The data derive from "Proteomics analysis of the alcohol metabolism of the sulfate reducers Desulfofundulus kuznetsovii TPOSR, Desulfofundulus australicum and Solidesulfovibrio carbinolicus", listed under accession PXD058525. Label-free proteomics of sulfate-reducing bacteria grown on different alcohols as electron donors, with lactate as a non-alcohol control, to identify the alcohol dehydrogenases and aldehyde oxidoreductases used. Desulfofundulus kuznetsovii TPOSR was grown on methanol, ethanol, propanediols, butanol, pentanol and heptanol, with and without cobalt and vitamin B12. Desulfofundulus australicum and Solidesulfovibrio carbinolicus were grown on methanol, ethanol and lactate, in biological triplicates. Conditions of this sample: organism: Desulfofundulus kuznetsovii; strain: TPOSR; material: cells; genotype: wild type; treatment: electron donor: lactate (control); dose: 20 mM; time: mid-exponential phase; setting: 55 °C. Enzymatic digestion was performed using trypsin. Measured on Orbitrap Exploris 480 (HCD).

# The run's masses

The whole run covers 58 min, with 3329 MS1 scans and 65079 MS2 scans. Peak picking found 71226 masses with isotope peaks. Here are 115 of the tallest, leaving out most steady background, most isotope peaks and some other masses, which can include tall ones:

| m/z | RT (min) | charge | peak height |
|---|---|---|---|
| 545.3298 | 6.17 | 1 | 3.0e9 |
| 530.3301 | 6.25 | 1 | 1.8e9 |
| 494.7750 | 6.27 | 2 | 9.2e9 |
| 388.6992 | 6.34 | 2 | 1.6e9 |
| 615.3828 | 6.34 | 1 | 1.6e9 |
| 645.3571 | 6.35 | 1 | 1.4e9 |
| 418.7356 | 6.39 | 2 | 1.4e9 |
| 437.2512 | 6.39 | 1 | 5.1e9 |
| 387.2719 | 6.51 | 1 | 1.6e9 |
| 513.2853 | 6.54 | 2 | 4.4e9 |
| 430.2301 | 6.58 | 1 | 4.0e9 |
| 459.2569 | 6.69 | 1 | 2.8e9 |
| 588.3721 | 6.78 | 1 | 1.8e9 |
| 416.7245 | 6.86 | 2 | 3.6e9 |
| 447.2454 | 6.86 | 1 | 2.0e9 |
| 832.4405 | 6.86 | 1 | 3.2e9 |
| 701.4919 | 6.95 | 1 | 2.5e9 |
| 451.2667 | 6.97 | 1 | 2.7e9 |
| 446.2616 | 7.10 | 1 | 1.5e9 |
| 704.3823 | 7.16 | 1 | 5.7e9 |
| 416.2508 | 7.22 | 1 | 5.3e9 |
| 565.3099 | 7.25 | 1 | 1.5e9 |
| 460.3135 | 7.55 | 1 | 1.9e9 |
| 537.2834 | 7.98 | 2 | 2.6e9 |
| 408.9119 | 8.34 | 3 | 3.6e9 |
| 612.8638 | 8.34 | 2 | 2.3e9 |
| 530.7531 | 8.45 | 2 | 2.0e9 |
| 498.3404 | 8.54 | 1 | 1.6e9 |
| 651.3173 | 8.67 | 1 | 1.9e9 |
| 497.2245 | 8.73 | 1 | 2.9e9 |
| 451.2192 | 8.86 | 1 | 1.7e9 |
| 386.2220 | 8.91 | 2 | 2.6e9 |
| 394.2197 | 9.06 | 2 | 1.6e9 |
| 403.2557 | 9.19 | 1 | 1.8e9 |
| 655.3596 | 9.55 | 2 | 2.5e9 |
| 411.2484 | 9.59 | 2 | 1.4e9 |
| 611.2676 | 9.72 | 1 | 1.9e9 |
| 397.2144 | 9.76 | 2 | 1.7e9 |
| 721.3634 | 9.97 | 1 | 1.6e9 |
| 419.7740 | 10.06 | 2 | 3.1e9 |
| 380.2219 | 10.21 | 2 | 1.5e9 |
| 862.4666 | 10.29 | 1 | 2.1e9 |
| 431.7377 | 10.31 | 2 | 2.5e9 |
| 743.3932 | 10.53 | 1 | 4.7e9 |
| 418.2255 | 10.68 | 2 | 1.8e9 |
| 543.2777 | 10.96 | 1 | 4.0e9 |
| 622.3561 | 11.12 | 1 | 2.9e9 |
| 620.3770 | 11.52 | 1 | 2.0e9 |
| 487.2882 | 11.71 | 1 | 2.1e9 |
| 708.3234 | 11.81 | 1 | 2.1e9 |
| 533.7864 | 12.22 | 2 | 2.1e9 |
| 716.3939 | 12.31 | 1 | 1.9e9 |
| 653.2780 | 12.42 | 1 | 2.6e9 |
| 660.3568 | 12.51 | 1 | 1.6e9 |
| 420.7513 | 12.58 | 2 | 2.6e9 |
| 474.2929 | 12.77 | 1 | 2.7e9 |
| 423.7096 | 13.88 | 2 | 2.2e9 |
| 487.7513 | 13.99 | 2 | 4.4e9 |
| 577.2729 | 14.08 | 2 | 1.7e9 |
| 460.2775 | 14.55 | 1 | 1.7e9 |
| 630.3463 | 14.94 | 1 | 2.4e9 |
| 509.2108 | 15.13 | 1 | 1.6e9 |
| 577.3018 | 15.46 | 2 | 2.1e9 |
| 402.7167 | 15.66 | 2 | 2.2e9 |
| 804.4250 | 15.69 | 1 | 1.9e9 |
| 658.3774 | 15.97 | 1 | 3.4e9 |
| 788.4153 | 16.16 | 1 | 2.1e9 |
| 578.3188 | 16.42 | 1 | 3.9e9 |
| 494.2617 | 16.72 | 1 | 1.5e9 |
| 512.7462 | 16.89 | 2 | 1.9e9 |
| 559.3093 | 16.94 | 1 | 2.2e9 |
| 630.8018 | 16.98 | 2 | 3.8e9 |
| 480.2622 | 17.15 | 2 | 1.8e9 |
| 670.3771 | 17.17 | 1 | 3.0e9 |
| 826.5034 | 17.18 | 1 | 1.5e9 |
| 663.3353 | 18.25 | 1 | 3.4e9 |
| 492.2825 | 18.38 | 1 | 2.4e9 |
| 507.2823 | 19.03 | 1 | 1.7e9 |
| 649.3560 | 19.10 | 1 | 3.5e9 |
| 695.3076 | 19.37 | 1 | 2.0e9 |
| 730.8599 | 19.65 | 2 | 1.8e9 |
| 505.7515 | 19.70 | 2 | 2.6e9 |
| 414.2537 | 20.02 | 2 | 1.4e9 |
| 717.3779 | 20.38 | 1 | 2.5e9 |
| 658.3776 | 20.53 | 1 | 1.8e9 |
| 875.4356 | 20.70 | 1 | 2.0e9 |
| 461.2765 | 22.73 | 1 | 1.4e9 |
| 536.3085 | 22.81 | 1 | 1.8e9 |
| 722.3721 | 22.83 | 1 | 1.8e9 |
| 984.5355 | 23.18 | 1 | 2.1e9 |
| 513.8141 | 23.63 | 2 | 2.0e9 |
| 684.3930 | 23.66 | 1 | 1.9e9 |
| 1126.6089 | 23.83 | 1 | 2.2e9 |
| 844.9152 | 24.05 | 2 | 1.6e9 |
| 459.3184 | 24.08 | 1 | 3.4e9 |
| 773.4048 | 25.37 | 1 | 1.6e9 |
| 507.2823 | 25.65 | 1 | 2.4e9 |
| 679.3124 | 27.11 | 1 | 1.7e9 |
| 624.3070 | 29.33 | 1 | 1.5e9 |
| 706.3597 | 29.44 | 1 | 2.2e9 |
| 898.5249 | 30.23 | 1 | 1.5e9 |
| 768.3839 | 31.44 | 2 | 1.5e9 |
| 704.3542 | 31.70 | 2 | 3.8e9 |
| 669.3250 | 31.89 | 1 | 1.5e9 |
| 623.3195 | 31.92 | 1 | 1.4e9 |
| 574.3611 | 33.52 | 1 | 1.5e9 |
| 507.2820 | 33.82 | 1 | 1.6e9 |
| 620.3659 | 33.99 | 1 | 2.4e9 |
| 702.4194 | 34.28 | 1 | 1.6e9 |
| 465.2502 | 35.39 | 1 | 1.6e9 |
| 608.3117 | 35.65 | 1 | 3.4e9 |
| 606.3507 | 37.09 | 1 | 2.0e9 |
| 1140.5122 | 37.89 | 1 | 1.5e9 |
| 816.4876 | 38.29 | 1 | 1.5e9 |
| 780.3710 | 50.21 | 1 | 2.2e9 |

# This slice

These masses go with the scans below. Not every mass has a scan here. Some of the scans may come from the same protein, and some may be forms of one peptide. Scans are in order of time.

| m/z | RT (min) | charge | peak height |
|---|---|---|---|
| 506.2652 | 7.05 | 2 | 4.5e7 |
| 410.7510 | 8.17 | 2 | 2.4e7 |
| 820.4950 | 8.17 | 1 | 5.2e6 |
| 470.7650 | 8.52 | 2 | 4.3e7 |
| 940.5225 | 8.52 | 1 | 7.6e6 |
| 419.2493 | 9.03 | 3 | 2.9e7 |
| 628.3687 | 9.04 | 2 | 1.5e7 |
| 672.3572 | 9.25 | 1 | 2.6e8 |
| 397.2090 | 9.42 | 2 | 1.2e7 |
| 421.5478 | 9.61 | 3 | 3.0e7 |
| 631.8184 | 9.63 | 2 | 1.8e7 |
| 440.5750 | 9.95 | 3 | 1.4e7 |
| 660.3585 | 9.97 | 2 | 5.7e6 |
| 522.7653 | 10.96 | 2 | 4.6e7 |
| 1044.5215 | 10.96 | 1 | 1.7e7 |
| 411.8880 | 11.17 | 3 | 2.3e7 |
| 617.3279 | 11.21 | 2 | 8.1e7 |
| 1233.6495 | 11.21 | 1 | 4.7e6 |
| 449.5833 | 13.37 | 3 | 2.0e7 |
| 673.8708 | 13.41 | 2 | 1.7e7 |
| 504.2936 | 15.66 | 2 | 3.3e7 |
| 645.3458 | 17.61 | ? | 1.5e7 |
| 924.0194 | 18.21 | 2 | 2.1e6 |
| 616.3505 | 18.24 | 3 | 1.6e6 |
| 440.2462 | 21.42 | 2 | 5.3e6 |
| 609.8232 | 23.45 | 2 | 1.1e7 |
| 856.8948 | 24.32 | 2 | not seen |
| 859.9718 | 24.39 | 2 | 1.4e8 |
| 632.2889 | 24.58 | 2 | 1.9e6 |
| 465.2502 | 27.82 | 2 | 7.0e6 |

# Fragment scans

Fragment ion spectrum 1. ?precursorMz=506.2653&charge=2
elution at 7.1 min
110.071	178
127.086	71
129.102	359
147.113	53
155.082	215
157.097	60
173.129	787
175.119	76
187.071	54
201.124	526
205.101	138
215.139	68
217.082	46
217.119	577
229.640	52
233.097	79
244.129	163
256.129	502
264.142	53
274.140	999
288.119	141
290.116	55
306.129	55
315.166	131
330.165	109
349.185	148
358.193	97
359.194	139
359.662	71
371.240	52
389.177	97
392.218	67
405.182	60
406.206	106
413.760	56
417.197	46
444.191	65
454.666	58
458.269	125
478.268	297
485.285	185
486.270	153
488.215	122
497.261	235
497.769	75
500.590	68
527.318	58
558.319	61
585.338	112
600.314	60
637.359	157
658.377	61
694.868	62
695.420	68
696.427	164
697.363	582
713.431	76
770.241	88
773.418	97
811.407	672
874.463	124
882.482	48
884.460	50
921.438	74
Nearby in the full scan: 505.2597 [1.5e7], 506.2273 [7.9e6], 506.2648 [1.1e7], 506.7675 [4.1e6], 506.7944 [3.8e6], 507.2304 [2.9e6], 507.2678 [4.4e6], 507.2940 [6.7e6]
Fragment annotation:
  175.119 y1+
  371.240 y3+
  485.285 y4+
  600.314 y5+
  697.363 y6+
  349.185 y6++
  811.407 y7+
  406.206 y7++
  201.124 b2+
  315.166 b3+
  173.129 a2+
  497.261 parent-H2O++
Ranked matches:
1) TVNPDNPVR (confidence 0.99)

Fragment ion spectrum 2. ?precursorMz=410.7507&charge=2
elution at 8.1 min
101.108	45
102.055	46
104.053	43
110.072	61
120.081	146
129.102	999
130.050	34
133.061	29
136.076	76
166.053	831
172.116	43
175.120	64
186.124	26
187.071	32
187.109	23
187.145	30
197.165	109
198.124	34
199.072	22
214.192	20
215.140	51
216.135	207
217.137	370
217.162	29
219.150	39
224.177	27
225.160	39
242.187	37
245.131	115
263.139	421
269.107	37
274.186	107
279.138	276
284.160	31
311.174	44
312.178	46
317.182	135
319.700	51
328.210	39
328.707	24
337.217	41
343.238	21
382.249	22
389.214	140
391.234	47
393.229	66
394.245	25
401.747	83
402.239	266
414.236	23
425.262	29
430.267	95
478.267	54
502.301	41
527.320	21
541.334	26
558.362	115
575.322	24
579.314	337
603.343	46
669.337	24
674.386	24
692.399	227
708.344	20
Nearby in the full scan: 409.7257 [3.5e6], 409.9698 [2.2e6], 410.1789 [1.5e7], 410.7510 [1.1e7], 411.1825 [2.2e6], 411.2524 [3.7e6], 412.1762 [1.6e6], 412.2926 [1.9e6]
Fragment annotation:
  263.139 y2+
  391.234 y3+
  478.267 y4+
  579.314 y5+
  692.399 y6+
  242.187 b2+
  343.238 b3+
  430.267 b4+
  558.362 b5+
  328.210 b6++
  674.386 y6-H2O+
  224.177 b2-H2O+
  225.160 b2-NH3+
  541.334 b5-NH3+
  319.700 b6-NH3++
  101.108 a1+
  214.192 a2+
  401.747 parent-H2O++
  402.239 parent-NH3++
  317.182 internal TSK
  414.236 internal TSKP
  120.081 immonium F
Ranked matches:
1) KLTSKPF (confidence 0.99)

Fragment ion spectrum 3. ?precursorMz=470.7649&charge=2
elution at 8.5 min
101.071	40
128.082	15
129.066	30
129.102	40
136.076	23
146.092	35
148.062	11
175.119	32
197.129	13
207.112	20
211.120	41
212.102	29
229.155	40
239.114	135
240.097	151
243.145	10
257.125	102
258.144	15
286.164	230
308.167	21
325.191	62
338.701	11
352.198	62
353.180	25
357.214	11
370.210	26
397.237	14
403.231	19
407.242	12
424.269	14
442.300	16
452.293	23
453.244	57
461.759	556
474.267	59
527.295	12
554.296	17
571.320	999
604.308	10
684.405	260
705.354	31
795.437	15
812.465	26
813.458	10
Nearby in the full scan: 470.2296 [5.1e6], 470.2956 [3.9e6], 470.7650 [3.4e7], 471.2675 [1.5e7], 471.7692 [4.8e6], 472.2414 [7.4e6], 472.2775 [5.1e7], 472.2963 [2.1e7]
Fragment annotation:
  148.062 y1+
  403.231 y3+
  474.267 y4+
  571.320 y5+
  286.164 y5++
  684.405 y6+
  812.465 y7+
  257.125 b2+
  370.210 b3+
  397.237 b7++
  554.296 y5-NH3+
  795.437 y7-NH3+
  239.114 b2-H2O+
  240.097 b2-NH3+
  352.198 b3-H2O+
  353.180 b3-NH3+
  338.701 b6-H2O++
  101.071 a1+
  461.759 parent-H2O++
  424.269 internal PARV
Ranked matches:
1) QQIPARVE (confidence 0.99)

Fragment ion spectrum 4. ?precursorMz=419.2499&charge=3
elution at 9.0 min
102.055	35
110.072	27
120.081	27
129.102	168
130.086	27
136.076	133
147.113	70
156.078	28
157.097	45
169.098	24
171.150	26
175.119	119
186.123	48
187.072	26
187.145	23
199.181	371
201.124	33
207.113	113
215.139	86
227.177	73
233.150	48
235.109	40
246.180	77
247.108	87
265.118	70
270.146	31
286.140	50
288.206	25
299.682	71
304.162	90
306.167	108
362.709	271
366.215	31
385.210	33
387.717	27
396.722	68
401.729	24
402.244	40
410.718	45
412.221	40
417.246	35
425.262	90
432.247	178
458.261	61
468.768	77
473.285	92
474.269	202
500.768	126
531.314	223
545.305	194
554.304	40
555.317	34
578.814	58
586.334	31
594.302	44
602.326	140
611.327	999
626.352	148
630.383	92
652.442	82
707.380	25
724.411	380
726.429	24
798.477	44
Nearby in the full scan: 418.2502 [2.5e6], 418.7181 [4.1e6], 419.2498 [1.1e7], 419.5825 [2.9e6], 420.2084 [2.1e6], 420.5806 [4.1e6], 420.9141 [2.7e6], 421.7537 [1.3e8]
Fragment annotation:
  147.113 y1+
  246.180 y2+
  432.247 y4+
  531.314 y5+
  630.383 y6+
  798.477 y8+
  215.139 b2+
  458.261 b4+
  555.317 b5+
  626.352 b6+
  129.102 y1-H2O+
  130.086 y1-NH3+
  187.145 a2+
  102.055 immonium E
Ranked matches:
1) LTKDPAVVGEVK (confidence 0.99)

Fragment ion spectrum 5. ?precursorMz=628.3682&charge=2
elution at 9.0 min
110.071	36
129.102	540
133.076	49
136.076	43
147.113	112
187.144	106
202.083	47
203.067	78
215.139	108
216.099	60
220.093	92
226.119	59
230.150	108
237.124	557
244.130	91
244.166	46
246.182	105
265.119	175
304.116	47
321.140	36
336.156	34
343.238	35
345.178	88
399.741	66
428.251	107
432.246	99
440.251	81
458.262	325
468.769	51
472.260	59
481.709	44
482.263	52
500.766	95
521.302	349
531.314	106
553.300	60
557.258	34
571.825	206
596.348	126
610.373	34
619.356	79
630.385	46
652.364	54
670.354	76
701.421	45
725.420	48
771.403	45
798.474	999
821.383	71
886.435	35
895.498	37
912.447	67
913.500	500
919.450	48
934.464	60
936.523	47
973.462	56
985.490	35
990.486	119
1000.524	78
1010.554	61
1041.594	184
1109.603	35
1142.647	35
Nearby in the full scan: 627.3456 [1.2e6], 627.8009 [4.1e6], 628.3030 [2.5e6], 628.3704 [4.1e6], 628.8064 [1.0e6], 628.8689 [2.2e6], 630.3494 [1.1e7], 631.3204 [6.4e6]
Same neutral mass as scan 4, at another charge and at about the same time. Recurring here: that scan's b2+, b4+, y1+, y2+, y4+, y5+, y6+ and y8+.
Fragment annotation:
  147.113 y1+
  246.182 y2+
  432.246 y4+
  531.314 y5+
  630.385 y6+
  701.421 y7+
  798.474 y8+
  399.741 y8++
  913.500 y9+
  1041.594 y10+
  521.302 y10++
  1142.647 y11+
  571.825 y11++
  215.139 b2+
  343.238 b3+
  458.262 b4+
  725.420 b7+
  1010.554 b10+
  129.102 y1-H2O+
  895.498 y9-H2O+
  440.251 b4-H2O+
  187.144 a2+
  619.356 parent-H2O++
  230.150 internal TK
  244.130 internal KD
  345.178 internal TKD
  553.300 internal PAVVGE
Ranked matches:
1) LTKDPAVVGEVK (confidence 0.99)

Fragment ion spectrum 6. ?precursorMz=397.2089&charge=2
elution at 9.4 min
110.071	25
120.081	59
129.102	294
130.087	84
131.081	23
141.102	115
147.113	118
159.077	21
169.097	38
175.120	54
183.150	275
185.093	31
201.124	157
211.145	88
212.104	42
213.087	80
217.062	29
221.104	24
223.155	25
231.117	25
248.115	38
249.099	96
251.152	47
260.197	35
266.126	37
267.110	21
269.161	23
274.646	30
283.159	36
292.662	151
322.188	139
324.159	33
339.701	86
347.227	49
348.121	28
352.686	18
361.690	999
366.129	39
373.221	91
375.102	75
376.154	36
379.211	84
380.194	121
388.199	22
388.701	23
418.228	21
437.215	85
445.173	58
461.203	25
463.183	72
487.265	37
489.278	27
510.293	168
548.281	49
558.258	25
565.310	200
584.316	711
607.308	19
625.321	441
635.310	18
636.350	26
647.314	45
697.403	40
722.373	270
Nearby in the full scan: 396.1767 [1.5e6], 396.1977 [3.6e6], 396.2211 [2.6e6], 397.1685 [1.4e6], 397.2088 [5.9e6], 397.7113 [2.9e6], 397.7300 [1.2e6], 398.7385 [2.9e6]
Fragment annotation:
  147.113 y1+
  260.197 y2+
  347.227 y3+
  510.293 y4+
  625.321 y5+
  722.373 y6+
  361.690 y6++
  169.097 b2+
  129.102 y1-H2O+
  130.087 y1-NH3+
  607.308 y5-H2O+
  352.686 y6-H2O++
  141.102 a2+
  388.199 parent-H2O++
  348.121 internal DYS-H2O
  366.129 internal DYS
  463.183 internal PDYS
Ranked matches:
1) APDYSIK (confidence 0.95)

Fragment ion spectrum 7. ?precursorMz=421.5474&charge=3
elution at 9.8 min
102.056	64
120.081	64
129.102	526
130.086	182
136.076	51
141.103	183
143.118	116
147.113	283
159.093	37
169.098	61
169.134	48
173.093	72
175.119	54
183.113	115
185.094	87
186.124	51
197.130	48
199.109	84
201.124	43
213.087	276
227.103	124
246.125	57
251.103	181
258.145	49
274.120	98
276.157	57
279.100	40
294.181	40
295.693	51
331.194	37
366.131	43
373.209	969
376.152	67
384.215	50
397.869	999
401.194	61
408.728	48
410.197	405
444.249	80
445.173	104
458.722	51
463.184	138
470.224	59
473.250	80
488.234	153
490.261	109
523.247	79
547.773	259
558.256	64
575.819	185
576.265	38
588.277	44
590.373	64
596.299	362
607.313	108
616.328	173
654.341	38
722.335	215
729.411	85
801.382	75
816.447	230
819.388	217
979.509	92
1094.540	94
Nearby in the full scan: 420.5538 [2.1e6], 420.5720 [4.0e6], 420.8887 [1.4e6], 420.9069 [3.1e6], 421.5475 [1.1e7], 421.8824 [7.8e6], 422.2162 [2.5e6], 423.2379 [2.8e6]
Relative to scan 6, this peptide measures about 469.22 Da heavier. Recurring here: scan 6's b2+ and y1+. Shifted by that mass, divided by the ion's charge: that scan's y2+ to 729.411 (y6+ here), y3+ to 816.447 (y7+ here), y4+ to 979.509 (y8+ here), y5+ to 1094.540 (y9+ here), y6++ to 596.299 (y10++ here).
Fragment annotation:
  147.113 y1+
  276.157 y2+
  373.209 y3+
  488.234 y4+
  616.328 y5+
  729.411 y6+
  816.447 y7+
  408.728 y7++
  979.509 y8+
  490.261 y8++
  1094.540 y9+
  547.773 y9++
  596.299 y10++
  397.869 y10+++
  169.098 b2+
  129.102 y1-H2O+
  130.086 y1-NH3+
  258.145 y2-H2O+
  470.224 y4-H2O+
  141.103 a2+
  366.131 internal DYS
  376.152 internal PDY
  444.249 internal SIKD
  463.184 internal PDYS
  576.265 internal PDYSI
  102.056 immonium E
  136.076 immonium Y
Ranked matches:
1) APDYSIKDPEK (confidence 0.99)

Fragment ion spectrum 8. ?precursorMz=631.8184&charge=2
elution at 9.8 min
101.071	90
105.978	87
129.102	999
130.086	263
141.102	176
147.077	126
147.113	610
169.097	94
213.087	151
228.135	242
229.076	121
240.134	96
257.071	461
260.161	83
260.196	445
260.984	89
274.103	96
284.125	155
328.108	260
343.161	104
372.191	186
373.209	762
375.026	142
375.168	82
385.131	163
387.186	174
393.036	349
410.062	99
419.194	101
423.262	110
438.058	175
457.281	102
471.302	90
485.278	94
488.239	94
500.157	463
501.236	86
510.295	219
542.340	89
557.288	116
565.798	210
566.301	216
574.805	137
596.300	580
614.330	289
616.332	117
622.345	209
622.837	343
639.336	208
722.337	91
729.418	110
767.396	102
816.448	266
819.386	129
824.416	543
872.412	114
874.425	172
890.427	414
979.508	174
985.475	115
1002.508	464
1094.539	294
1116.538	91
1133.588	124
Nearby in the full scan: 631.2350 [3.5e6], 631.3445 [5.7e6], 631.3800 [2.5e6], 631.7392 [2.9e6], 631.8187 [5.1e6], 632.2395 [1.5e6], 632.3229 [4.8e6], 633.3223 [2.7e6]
The same neutral mass as scan 7, in a different charge state and at about the same time. Recurring here: scan 7's y3+, y4+, y5+, y6+, y7+, y8+, y9+ and y10++.
Fragment annotation:
  147.113 y1+
  373.209 y3+
  488.239 y4+
  616.332 y5+
  729.418 y6+
  816.448 y7+
  979.508 y8+
  1094.539 y9+
  596.300 y10++
  169.097 b2+
  284.125 b3+
  890.427 b8+
  129.102 y1-H2O+
  130.086 y1-NH3+
  872.412 b8-H2O+
  141.102 a2+
Ranked matches:
1) APDYSIKDPEK (confidence 0.99)

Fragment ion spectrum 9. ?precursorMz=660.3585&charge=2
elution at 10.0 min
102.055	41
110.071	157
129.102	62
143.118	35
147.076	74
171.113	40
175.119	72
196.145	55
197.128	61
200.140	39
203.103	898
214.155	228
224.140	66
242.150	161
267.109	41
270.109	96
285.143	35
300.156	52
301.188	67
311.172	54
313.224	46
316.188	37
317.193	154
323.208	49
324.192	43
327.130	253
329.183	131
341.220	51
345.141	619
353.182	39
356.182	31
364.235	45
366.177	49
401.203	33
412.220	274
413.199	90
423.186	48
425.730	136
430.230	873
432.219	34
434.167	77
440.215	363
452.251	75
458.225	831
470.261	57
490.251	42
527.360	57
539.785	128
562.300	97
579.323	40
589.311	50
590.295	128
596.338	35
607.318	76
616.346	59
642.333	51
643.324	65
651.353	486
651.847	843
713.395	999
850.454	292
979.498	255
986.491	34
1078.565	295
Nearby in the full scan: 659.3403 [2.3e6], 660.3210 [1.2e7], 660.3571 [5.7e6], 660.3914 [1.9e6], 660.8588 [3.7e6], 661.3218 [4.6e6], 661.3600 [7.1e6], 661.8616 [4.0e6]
Fragment annotation:
  175.119 y1+
  317.193 y3+
  432.219 y4+
  616.346 y6+
  713.395 y7+
  850.454 y8+
  425.730 y8++
  979.498 y9+
  490.251 y9++
  1078.565 y10+
  539.785 y10++
  242.150 b2+
  341.220 b3+
  470.261 b4+
  607.318 b5+
  224.140 b2-H2O+
  323.208 b3-H2O+
  324.192 b3-NH3+
  452.251 b4-H2O+
  589.311 b5-H2O+
  590.295 b5-NH3+
  986.491 b9-NH3+
  214.155 a2+
  313.224 a3+
  579.323 a5+
  651.353 parent-H2O++
  651.847 parent-NH3++
  267.109 internal EH
  300.156 internal ALD
  366.177 internal VEH
  102.055 immonium E
  110.071 immonium H
Ranked matches:
1) QIVEHPALDAAR (confidence 0.99)

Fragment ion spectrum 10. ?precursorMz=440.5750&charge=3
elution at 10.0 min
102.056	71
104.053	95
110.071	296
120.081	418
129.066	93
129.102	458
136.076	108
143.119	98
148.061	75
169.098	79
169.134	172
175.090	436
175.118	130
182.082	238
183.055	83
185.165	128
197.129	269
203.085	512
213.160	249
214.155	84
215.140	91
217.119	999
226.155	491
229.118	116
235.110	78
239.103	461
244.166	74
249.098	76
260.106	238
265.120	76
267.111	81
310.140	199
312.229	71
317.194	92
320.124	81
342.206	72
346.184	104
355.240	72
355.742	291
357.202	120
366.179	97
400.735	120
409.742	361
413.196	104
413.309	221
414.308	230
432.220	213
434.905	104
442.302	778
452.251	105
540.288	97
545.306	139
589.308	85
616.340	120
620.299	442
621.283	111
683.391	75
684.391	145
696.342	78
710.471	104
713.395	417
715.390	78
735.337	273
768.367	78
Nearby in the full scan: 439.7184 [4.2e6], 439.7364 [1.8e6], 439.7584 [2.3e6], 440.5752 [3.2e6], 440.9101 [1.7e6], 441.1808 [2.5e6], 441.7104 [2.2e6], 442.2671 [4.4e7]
The same neutral mass as scan 9, in a different charge state and at about the same time. Recurring here: scan 9's y1+, y3+, y4+, y6+ and y7+.
Fragment annotation:
  175.118 y1+
  317.194 y3+
  432.220 y4+
  545.306 y5+
  616.340 y6+
  713.395 y7+
  357.202 y7++
  452.251 b4-H2O+
  589.308 b5-H2O+
  214.155 a2+
  102.056 immonium E
  110.071 immonium H
Ranked matches:
1) QIVEHPALDAAR (confidence 0.95)

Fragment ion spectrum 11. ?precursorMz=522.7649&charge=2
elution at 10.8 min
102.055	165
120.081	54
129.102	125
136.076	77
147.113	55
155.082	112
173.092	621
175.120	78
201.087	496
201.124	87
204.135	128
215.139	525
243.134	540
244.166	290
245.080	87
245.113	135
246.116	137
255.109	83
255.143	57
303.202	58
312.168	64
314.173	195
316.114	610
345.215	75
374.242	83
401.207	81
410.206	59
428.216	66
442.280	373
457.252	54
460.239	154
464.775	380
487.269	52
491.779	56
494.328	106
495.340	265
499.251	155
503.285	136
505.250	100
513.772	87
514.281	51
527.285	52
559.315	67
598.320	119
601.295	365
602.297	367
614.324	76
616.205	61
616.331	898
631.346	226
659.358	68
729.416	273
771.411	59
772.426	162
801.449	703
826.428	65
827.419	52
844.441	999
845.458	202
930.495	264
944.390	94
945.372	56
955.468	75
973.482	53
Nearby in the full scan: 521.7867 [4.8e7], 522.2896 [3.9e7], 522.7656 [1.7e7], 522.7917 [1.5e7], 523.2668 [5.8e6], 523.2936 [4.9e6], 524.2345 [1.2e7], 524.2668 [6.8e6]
Fragment annotation:
  147.113 y1+
  244.166 y2+
  345.215 y3+
  460.239 y4+
  559.315 y5+
  616.331 y6+
  729.416 y7+
  844.441 y8+
  973.482 y9+
  201.087 b2+
  316.114 b3+
  129.102 y1-H2O+
  598.320 y6-H2O+
  826.428 y8-H2O+
  827.419 y8-NH3+
  955.468 y9-H2O+
  173.092 a2+
  102.055 immonium E
Ranked matches:
1) AEDLGVDTPK (confidence 0.99)

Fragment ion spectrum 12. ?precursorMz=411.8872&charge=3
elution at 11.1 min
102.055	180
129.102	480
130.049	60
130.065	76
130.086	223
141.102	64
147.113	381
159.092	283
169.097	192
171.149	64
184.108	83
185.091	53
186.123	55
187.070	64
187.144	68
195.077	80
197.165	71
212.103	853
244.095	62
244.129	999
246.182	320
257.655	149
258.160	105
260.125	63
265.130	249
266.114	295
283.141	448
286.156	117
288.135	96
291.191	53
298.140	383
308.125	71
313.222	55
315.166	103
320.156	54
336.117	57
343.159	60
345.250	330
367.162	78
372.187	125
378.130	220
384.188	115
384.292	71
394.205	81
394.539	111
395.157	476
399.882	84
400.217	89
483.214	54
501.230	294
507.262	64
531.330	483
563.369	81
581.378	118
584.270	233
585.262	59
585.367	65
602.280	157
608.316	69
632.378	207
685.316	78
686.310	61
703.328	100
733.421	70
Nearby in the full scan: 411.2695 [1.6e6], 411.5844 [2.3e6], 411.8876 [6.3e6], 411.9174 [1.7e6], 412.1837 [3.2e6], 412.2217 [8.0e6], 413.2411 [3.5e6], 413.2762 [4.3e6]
Fragment annotation:
  147.113 y1+
  246.182 y2+
  345.250 y3+
  531.330 y4+
  632.378 y5+
  733.421 y6+
  186.123 b2+
  315.166 b3+
  372.187 b4+
  501.230 b5+
  602.280 b6+
  703.328 b7+
  129.102 y1-H2O+
  130.086 y1-NH3+
  257.655 y4-NH3++
  169.097 b2-NH3+
  298.140 b3-NH3+
  483.214 b5-H2O+
  584.270 b6-H2O+
  685.316 b7-H2O+
  343.159 b7-H2O++
  244.095 internal GEG
  102.055 immonium E
  159.092 immonium W
Ranked matches:
1) KGEGETTWVVK (confidence 0.99)

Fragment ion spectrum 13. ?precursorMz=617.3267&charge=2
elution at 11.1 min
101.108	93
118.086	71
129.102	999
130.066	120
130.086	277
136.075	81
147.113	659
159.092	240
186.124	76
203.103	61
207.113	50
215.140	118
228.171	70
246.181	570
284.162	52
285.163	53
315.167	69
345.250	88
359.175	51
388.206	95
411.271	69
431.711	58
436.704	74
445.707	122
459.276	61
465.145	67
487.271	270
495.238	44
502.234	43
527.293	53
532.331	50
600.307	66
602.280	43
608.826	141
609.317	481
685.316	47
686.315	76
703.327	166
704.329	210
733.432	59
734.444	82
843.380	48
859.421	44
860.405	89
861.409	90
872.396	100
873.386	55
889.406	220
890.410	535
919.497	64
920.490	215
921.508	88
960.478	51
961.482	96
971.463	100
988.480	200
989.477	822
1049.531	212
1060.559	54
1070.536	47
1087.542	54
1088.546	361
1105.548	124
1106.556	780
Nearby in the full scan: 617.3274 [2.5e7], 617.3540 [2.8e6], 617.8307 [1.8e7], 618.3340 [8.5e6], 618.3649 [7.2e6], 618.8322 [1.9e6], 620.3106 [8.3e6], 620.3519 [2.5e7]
The same neutral mass as scan 12, at another charge and at about the same time. Shared peaks include scan 12's b2+, b3+, b6+, b7+, y1+, y2+, y3+ and y6+.
Fragment annotation:
  147.113 y1+
  246.181 y2+
  345.250 y3+
  733.432 y6+
  919.497 y8+
  1105.548 y10+
  186.124 b2+
  315.167 b3+
  602.280 b6+
  703.327 b7+
  889.406 b8+
  988.480 b9+
  1087.542 b10+
  129.102 y1-H2O+
  130.086 y1-NH3+
  228.171 y2-H2O+
  685.316 b7-H2O+
  101.108 a1+
  861.409 a8+
  960.478 a9+
  159.092 immonium W
Ranked matches:
1) KGEGETTWVVK (confidence 0.99)

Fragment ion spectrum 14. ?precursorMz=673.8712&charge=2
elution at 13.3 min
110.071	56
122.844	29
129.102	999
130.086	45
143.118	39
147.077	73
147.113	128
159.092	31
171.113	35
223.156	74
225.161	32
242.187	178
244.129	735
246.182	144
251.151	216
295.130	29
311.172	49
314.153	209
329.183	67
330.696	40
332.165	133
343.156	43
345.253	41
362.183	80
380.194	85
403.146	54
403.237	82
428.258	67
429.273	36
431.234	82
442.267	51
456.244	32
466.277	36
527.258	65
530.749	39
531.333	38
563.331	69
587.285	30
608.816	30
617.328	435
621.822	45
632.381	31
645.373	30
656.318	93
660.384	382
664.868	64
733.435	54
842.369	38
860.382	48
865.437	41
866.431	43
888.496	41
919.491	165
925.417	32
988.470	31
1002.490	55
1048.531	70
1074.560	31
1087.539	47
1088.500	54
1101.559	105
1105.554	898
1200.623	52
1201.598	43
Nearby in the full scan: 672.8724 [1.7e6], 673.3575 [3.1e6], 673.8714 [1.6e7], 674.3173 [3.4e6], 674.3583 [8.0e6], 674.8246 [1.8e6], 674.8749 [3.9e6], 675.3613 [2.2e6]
Against scan 12, the neutral mass is about 113.09 Da heavier. The peaks in common include that scan's y1+, y2+, y3+, y4+ and y5+.
Fragment annotation:
  147.113 y1+
  246.182 y2+
  345.253 y3+
  531.333 y4+
  632.381 y5+
  919.491 y8+
  1048.531 y9+
  1105.554 y10+
  617.328 y11++
  242.187 b2+
  1002.490 b9+
  1101.559 b10+
  1200.623 b11+
  129.102 y1-H2O+
  130.086 y1-NH3+
  1087.539 y10-H2O+
  608.816 y11-NH3++
  225.161 b2-NH3+
  664.868 parent-H2O++
  159.092 immonium W
Ranked matches:
1) LKGEGETTWVVK (confidence 0.99)

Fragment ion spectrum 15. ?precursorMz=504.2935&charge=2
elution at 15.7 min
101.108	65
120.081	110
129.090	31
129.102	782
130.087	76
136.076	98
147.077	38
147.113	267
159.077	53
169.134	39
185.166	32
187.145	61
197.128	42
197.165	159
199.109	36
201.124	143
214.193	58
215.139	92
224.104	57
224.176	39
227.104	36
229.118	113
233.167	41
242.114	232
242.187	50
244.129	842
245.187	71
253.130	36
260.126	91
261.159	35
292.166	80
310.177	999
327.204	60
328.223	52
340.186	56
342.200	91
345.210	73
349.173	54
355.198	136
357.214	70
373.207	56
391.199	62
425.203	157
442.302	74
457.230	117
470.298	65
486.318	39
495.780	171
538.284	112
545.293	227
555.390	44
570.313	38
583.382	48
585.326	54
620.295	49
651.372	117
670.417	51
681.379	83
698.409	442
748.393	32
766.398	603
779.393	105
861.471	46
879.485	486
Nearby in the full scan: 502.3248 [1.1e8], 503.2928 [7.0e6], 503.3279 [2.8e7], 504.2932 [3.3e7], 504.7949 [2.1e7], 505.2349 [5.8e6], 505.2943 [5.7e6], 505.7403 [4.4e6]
Fragment annotation:
  147.113 y1+
  310.177 y2+
  425.203 y3+
  538.284 y4+
  651.372 y5+
  766.398 y6+
  879.485 y7+
  242.187 b2+
  357.214 b3+
  470.298 b4+
  583.382 b5+
  698.409 b6+
  861.471 b7+
  129.102 y1-H2O+
  130.087 y1-NH3+
  292.166 y2-H2O+
  748.393 y6-H2O+
  224.176 b2-H2O+
  340.186 b3-NH3+
  681.379 b6-NH3+
  101.108 a1+
  214.193 a2+
  442.302 a4+
  555.390 a5+
  670.417 a6+
  495.780 parent-NH3++
  201.124 internal ID-CO
  229.118 internal ID
  342.200 internal IDI
  457.230 internal DIID
  136.076 immonium Y
Ranked matches:
1) KIDIIDYK (confidence 0.99)

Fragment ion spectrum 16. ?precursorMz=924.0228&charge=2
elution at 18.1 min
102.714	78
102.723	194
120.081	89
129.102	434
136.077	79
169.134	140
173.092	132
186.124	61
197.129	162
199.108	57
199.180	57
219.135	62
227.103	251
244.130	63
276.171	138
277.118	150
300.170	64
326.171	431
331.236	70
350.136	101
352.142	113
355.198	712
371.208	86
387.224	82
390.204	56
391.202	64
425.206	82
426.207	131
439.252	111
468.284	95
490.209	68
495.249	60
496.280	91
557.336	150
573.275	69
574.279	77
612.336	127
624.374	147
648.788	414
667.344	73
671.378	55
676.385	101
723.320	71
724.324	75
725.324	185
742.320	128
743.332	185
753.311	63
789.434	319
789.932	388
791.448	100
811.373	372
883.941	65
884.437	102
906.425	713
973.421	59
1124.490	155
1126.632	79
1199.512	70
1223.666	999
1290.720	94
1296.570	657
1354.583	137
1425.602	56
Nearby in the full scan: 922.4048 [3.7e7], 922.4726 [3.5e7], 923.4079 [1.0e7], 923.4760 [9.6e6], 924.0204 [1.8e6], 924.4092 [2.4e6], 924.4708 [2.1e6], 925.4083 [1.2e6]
Fragment annotation:
  331.236 y3+
  557.336 y5+
  671.378 y6+
  1126.632 y11+
  1223.666 y12+
  612.336 y12++
  676.385 y13++
  789.434 y15++
  496.280 b5+
  624.374 b6+
  1290.720 b13+
  129.102 a2+
  468.284 a5+
  355.198 internal PEK
  789.932 y15++ iso1
Ranked matches:
1) VGLPEKPPSTVANPEALK (confidence 0.85)

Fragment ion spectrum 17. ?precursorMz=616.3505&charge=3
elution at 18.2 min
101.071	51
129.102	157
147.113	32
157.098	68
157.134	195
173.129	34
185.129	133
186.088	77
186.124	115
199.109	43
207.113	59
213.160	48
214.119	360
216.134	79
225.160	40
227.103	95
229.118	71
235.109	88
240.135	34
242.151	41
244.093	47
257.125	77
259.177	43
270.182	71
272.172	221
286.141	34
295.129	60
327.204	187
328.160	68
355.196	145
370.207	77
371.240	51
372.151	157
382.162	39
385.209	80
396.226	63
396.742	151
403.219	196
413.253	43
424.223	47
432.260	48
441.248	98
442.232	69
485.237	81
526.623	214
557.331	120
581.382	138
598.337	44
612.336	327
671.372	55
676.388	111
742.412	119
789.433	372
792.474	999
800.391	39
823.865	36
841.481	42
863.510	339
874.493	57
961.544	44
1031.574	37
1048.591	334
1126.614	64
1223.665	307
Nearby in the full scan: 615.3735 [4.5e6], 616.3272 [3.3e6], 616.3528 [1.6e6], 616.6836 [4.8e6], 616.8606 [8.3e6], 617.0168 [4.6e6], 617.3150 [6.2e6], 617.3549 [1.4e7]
Same neutral mass as scan 16, in a different charge state and at about the same time. Recurring here: scan 16's y5+, y6+, y11+, y12+, y12++, y13++ and y15++.
Fragment annotation:
  147.113 y1+
  557.331 y5+
  671.372 y6+
  742.412 y7+
  841.481 y8+
  1126.614 y11+
  1223.665 y12+
  612.336 y12++
  676.388 y13++
  789.433 y15++
  526.623 y15+++
  874.493 y17++
  157.098 b2+
  270.182 b3+
  129.102 a2+
  286.141 internal PST
  355.196 internal PEK
  385.209 internal PSTV
Ranked matches:
1) VGLPEKPPSTVANPEALK (confidence 0.99)

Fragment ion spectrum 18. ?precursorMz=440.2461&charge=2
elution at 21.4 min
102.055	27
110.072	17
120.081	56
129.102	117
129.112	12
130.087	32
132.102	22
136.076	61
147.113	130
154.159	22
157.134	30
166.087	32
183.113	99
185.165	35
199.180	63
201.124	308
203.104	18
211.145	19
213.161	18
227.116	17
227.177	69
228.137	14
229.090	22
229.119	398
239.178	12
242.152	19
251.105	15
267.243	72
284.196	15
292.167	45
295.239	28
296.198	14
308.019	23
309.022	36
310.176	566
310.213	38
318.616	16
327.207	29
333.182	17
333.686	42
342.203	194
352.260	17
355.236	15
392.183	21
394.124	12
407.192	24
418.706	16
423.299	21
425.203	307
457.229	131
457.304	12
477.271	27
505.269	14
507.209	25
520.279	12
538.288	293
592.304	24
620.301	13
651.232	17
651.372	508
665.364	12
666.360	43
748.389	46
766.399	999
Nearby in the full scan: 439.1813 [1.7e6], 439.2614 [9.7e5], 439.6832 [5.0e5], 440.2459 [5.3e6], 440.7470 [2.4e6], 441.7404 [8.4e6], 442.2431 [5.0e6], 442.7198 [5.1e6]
Against scan 15, this peptide measures about 128.09 Da lighter. Shared peaks include scan 15's y1+, y2+, y3+, y4+, y5+ and y6+. Moved by the same mass: scan 15's b3+ to 229.119 (b2+ here), b4+ to 342.203 (b3+ here).
Fragment annotation:
  147.113 y1+
  310.176 y2+
  425.203 y3+
  538.288 y4+
  651.372 y5+
  766.399 y6+
  229.119 b2+
  342.203 b3+
  129.102 y1-H2O+
  130.087 y1-NH3+
  292.167 y2-H2O+
  407.192 y3-H2O+
  520.279 y4-H2O+
  748.389 y6-H2O+
  201.124 a2+
  199.180 internal II-CO
  227.177 internal II
  392.183 internal IDY
  457.229 internal DIID
  505.269 internal IIDY
  136.076 immonium Y
Ranked matches:
1) IDIIDYK (confidence 0.95)

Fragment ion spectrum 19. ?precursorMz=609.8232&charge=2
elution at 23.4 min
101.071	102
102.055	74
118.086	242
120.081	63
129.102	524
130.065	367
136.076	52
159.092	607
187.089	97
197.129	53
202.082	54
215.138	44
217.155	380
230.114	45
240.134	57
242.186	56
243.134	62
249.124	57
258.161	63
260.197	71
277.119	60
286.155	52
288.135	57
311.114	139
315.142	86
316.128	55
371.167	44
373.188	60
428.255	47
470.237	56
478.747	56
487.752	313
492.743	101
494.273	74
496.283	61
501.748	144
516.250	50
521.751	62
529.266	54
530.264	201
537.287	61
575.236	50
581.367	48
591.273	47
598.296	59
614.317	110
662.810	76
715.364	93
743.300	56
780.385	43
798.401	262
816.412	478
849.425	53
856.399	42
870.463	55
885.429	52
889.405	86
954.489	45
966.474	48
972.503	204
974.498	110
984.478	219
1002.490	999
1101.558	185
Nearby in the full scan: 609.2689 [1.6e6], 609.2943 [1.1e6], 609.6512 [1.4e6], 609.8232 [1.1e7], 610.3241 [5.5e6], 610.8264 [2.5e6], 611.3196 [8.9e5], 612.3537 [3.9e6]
Compared with scan 14, the neutral mass is about 128.10 Da lighter. The peaks in common include that scan's b2+, b9+ and b10+. Moved by the same mass: scan 14's y2+ to 118.086 (y1+ here), y3+ to 217.155 (y2+ here).
Fragment annotation:
  118.086 y1+
  217.155 y2+
  242.186 b2+
  428.255 b4+
  614.317 b6+
  715.364 b7+
  816.412 b8+
  1002.490 b9+
  501.748 b9++
  1101.558 b10+
  798.401 b8-H2O+
  984.478 b9-H2O+
  492.743 b9-H2O++
  974.498 a9+
  258.161 internal WV-CO
  286.155 internal WV
  288.135 internal TW
  102.055 immonium E
  159.092 immonium W
Ranked matches:
1) LKGEGETTWVV (confidence 0.99)

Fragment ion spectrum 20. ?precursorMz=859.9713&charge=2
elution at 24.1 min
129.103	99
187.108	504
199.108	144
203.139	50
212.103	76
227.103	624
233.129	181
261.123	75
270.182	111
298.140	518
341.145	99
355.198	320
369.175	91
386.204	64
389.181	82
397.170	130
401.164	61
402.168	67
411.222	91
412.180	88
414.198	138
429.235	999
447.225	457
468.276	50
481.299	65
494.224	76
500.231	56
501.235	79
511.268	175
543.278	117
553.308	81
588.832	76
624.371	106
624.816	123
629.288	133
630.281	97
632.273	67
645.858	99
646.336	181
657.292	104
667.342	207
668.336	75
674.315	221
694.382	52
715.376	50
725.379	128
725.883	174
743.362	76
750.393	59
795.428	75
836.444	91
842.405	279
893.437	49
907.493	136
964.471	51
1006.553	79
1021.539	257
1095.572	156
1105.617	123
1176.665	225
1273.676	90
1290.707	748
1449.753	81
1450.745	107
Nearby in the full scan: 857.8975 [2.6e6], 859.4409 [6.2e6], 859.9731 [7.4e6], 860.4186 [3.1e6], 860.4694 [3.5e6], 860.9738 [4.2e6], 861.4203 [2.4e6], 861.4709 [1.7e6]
Against scan 17, the neutral mass is about 128.10 Da lighter. Recurring here: that scan's b3+. Shifted by that mass, divided by the ion's charge: scan 17's y5+ to 429.235 (y4+ here), y6+ to 543.278 (y5+ here), y12+ to 1095.572 (y11+ here), y15++ to 725.379 (y14++ here).
Fragment annotation:
  203.139 y2+
  429.235 y4+
  543.278 y5+
  1095.572 y11+
  1449.753 y14+
  725.379 y14++
  270.182 b3+
  624.371 b6+
  1006.553 b10+
  1105.617 b11+
  553.308 b11++
  1176.665 b12+
  588.832 b12++
  1290.707 b13+
  645.858 b13++
  694.382 b14++
  411.222 y4-H2O+
  668.336 y13-NH3++
  1273.676 b13-NH3+
  750.393 b15-NH3++
  129.103 a2+
  298.140 internal PEA
  341.145 internal NPE
  355.198 internal PEK
  386.204 internal TVAN
  412.180 internal ANPE
  725.883 y14++ iso1
  1450.745 y14+ iso1
Ranked matches:
1) VGLPEKPPSTVANPEAL (confidence 0.99)

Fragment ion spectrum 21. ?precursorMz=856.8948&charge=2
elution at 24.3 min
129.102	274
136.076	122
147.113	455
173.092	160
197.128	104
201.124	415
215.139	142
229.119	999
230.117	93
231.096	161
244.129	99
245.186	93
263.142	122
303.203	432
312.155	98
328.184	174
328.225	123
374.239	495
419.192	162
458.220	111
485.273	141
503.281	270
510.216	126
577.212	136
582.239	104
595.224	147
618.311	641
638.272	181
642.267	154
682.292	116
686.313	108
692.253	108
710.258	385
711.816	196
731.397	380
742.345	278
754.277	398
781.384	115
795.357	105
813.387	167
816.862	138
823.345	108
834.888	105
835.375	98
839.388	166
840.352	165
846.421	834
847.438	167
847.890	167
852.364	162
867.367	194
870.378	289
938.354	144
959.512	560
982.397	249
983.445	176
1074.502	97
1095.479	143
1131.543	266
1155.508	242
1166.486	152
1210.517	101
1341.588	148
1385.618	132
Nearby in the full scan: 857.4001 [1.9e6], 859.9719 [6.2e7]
Fragment annotation: none made
Ranked matches: not identified

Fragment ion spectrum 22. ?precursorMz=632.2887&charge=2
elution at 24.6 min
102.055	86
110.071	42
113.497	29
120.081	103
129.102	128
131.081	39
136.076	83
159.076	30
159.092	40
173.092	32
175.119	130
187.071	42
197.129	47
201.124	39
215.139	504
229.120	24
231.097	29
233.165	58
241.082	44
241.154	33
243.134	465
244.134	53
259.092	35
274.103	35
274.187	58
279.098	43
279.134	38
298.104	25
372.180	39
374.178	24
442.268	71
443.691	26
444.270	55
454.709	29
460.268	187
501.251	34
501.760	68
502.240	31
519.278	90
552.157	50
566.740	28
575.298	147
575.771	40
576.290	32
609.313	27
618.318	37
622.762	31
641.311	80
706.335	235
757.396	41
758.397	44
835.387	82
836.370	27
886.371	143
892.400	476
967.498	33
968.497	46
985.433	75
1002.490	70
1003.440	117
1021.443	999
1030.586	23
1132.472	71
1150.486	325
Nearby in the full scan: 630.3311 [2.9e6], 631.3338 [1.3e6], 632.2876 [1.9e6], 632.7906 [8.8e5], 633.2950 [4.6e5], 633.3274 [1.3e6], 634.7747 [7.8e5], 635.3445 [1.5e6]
Fragment annotation:
  175.119 y1+
  274.187 y2+
  460.268 y3+
  575.298 y4+
  706.335 y5+
  835.387 y6+
  892.400 y7+
  1021.443 y8+
  1150.486 y9+
  243.134 b2+
  372.180 b3+
  1003.440 y8-H2O+
  1132.472 y9-H2O+
  566.740 y9-H2O++
  215.139 a2+
  159.076 internal EG-CO
  187.071 internal EG
  231.097 internal EE-CO
  241.082 internal EE-H2O
  259.092 internal EE
  102.055 immonium E
  159.092 immonium W
Ranked matches:
1) IEEGEMDWVR (confidence 0.99)

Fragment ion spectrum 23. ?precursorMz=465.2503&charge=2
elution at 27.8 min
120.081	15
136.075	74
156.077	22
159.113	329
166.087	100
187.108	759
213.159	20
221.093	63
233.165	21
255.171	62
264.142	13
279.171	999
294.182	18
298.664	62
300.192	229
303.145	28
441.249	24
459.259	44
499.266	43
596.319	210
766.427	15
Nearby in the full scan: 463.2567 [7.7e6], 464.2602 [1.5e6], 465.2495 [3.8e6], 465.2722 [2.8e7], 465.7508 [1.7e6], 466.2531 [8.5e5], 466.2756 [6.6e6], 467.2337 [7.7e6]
Fragment annotation:
  156.077 y1+
  303.145 y2+
  499.266 y4+
  596.319 y5+
  298.664 y5++
  766.427 y7+
  221.093 b2+
  120.081 immonium F
  136.075 immonium Y
Ranked matches:
1) YGLPPVFH (confidence 0.99)

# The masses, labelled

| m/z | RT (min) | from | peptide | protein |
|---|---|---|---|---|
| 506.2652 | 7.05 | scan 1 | TVNPDNPVR | a variant or close relative of Carbon monoxide dehydrogenase (A0A1M4ZHV6) |
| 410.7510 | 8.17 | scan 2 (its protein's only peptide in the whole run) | KLTSKPF | Probable nitronate monooxygenase (A0A1M6EL38) (rests on one peptide) |
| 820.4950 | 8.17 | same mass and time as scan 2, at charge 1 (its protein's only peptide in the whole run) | KLTSKPF | Probable nitronate monooxygenase (A0A1M6EL38) (rests on one peptide) |
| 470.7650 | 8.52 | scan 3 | QQIPARVE | a variant or close relative of Carbon monoxide dehydrogenase (A0A1M4ZHV6) |
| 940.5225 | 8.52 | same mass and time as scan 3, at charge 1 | QQIPARVE | a variant or close relative of Carbon monoxide dehydrogenase (A0A1M4ZHV6) |
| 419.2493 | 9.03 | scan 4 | LTKDPAVVGEVK | nuoB |
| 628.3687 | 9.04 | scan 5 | LTKDPAVVGEVK | nuoB |
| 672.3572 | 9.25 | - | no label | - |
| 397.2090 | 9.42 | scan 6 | APDYSIK | a variant or close relative of Carbon monoxide dehydrogenase (A0A1M4ZHV6) |
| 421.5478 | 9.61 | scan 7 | APDYSIKDPEK | a variant or close relative of Carbon monoxide dehydrogenase (A0A1M4ZHV6) |
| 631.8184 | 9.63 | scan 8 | APDYSIKDPEK | a variant or close relative of Carbon monoxide dehydrogenase (A0A1M4ZHV6) |
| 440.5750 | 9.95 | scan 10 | QIVEHPALDAAR | Putative ABC transport system substrate-binding protein (A0A1M6JRJ3) |
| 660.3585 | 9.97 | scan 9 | QIVEHPALDAAR | Putative ABC transport system substrate-binding protein (A0A1M6JRJ3) |
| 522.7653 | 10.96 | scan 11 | AEDLGVDTPK | Carbon monoxide dehydrogenase (A0A1M4ZHV6) |
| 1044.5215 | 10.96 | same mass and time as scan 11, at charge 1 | AEDLGVDTPK | Carbon monoxide dehydrogenase (A0A1M4ZHV6) |
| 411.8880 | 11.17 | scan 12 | KGEGETTWVVK | Carbon monoxide dehydrogenase (A0A1M4ZHV6) |
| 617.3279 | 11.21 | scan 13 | KGEGETTWVVK | Carbon monoxide dehydrogenase (A0A1M4ZHV6) |
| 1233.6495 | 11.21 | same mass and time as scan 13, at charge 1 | KGEGETTWVVK | Carbon monoxide dehydrogenase (A0A1M4ZHV6) |
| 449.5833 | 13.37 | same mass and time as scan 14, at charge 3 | LKGEGETTWVVK | Carbon monoxide dehydrogenase (A0A1M4ZHV6) |
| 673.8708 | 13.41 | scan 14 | LKGEGETTWVVK | Carbon monoxide dehydrogenase (A0A1M4ZHV6) |
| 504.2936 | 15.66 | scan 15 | KIDIIDYK | rpsR |
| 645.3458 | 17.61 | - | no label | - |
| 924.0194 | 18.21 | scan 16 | VGLPEKPPSTVANPEALK | CoB--CoM heterodisulfide reductase subunit C (A0A1M5BTE5) |
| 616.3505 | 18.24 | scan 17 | VGLPEKPPSTVANPEALK | CoB--CoM heterodisulfide reductase subunit C (A0A1M5BTE5) |
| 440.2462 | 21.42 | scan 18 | IDIIDYK | rpsR |
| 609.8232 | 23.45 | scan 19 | LKGEGETTWVV | Carbon monoxide dehydrogenase (A0A1M4ZHV6) |
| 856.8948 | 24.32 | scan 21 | no label | - |
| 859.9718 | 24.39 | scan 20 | VGLPEKPPSTVANPEAL | CoB--CoM heterodisulfide reductase subunit C (A0A1M5BTE5) |
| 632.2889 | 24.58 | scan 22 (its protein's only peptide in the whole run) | IEEGEMDWVR | topA (rests on one peptide) |
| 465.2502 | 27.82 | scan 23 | YGLPPVFH | Carbon monoxide dehydrogenase (A0A1M4ZHV6) |

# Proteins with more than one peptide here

- Scans 1, 3, 6, 7, 8, 11, 12, 13, 14, 19 and 23: 9 peptides of Carbon monoxide dehydrogenase (SAMN02745218_01605, A0A1M4ZHV6, Desulfofundulus australicus) or of its close relatives.
- Scans 15 and 18: 2 peptides of Small ribosomal subunit protein bS18 (rpsR, A0A1M6D4E3, Desulfofundulus thermosubterraneus). These scans cover residues 21-28 of its 77 residues.
- Scans 16, 17 and 20: 2 peptides of CoB--CoM heterodisulfide reductase subunit C (SAMN02745218_02307, A0A1M5BTE5, Desulfofundulus australicus). These scans cover residues 143-160 of its 184 residues.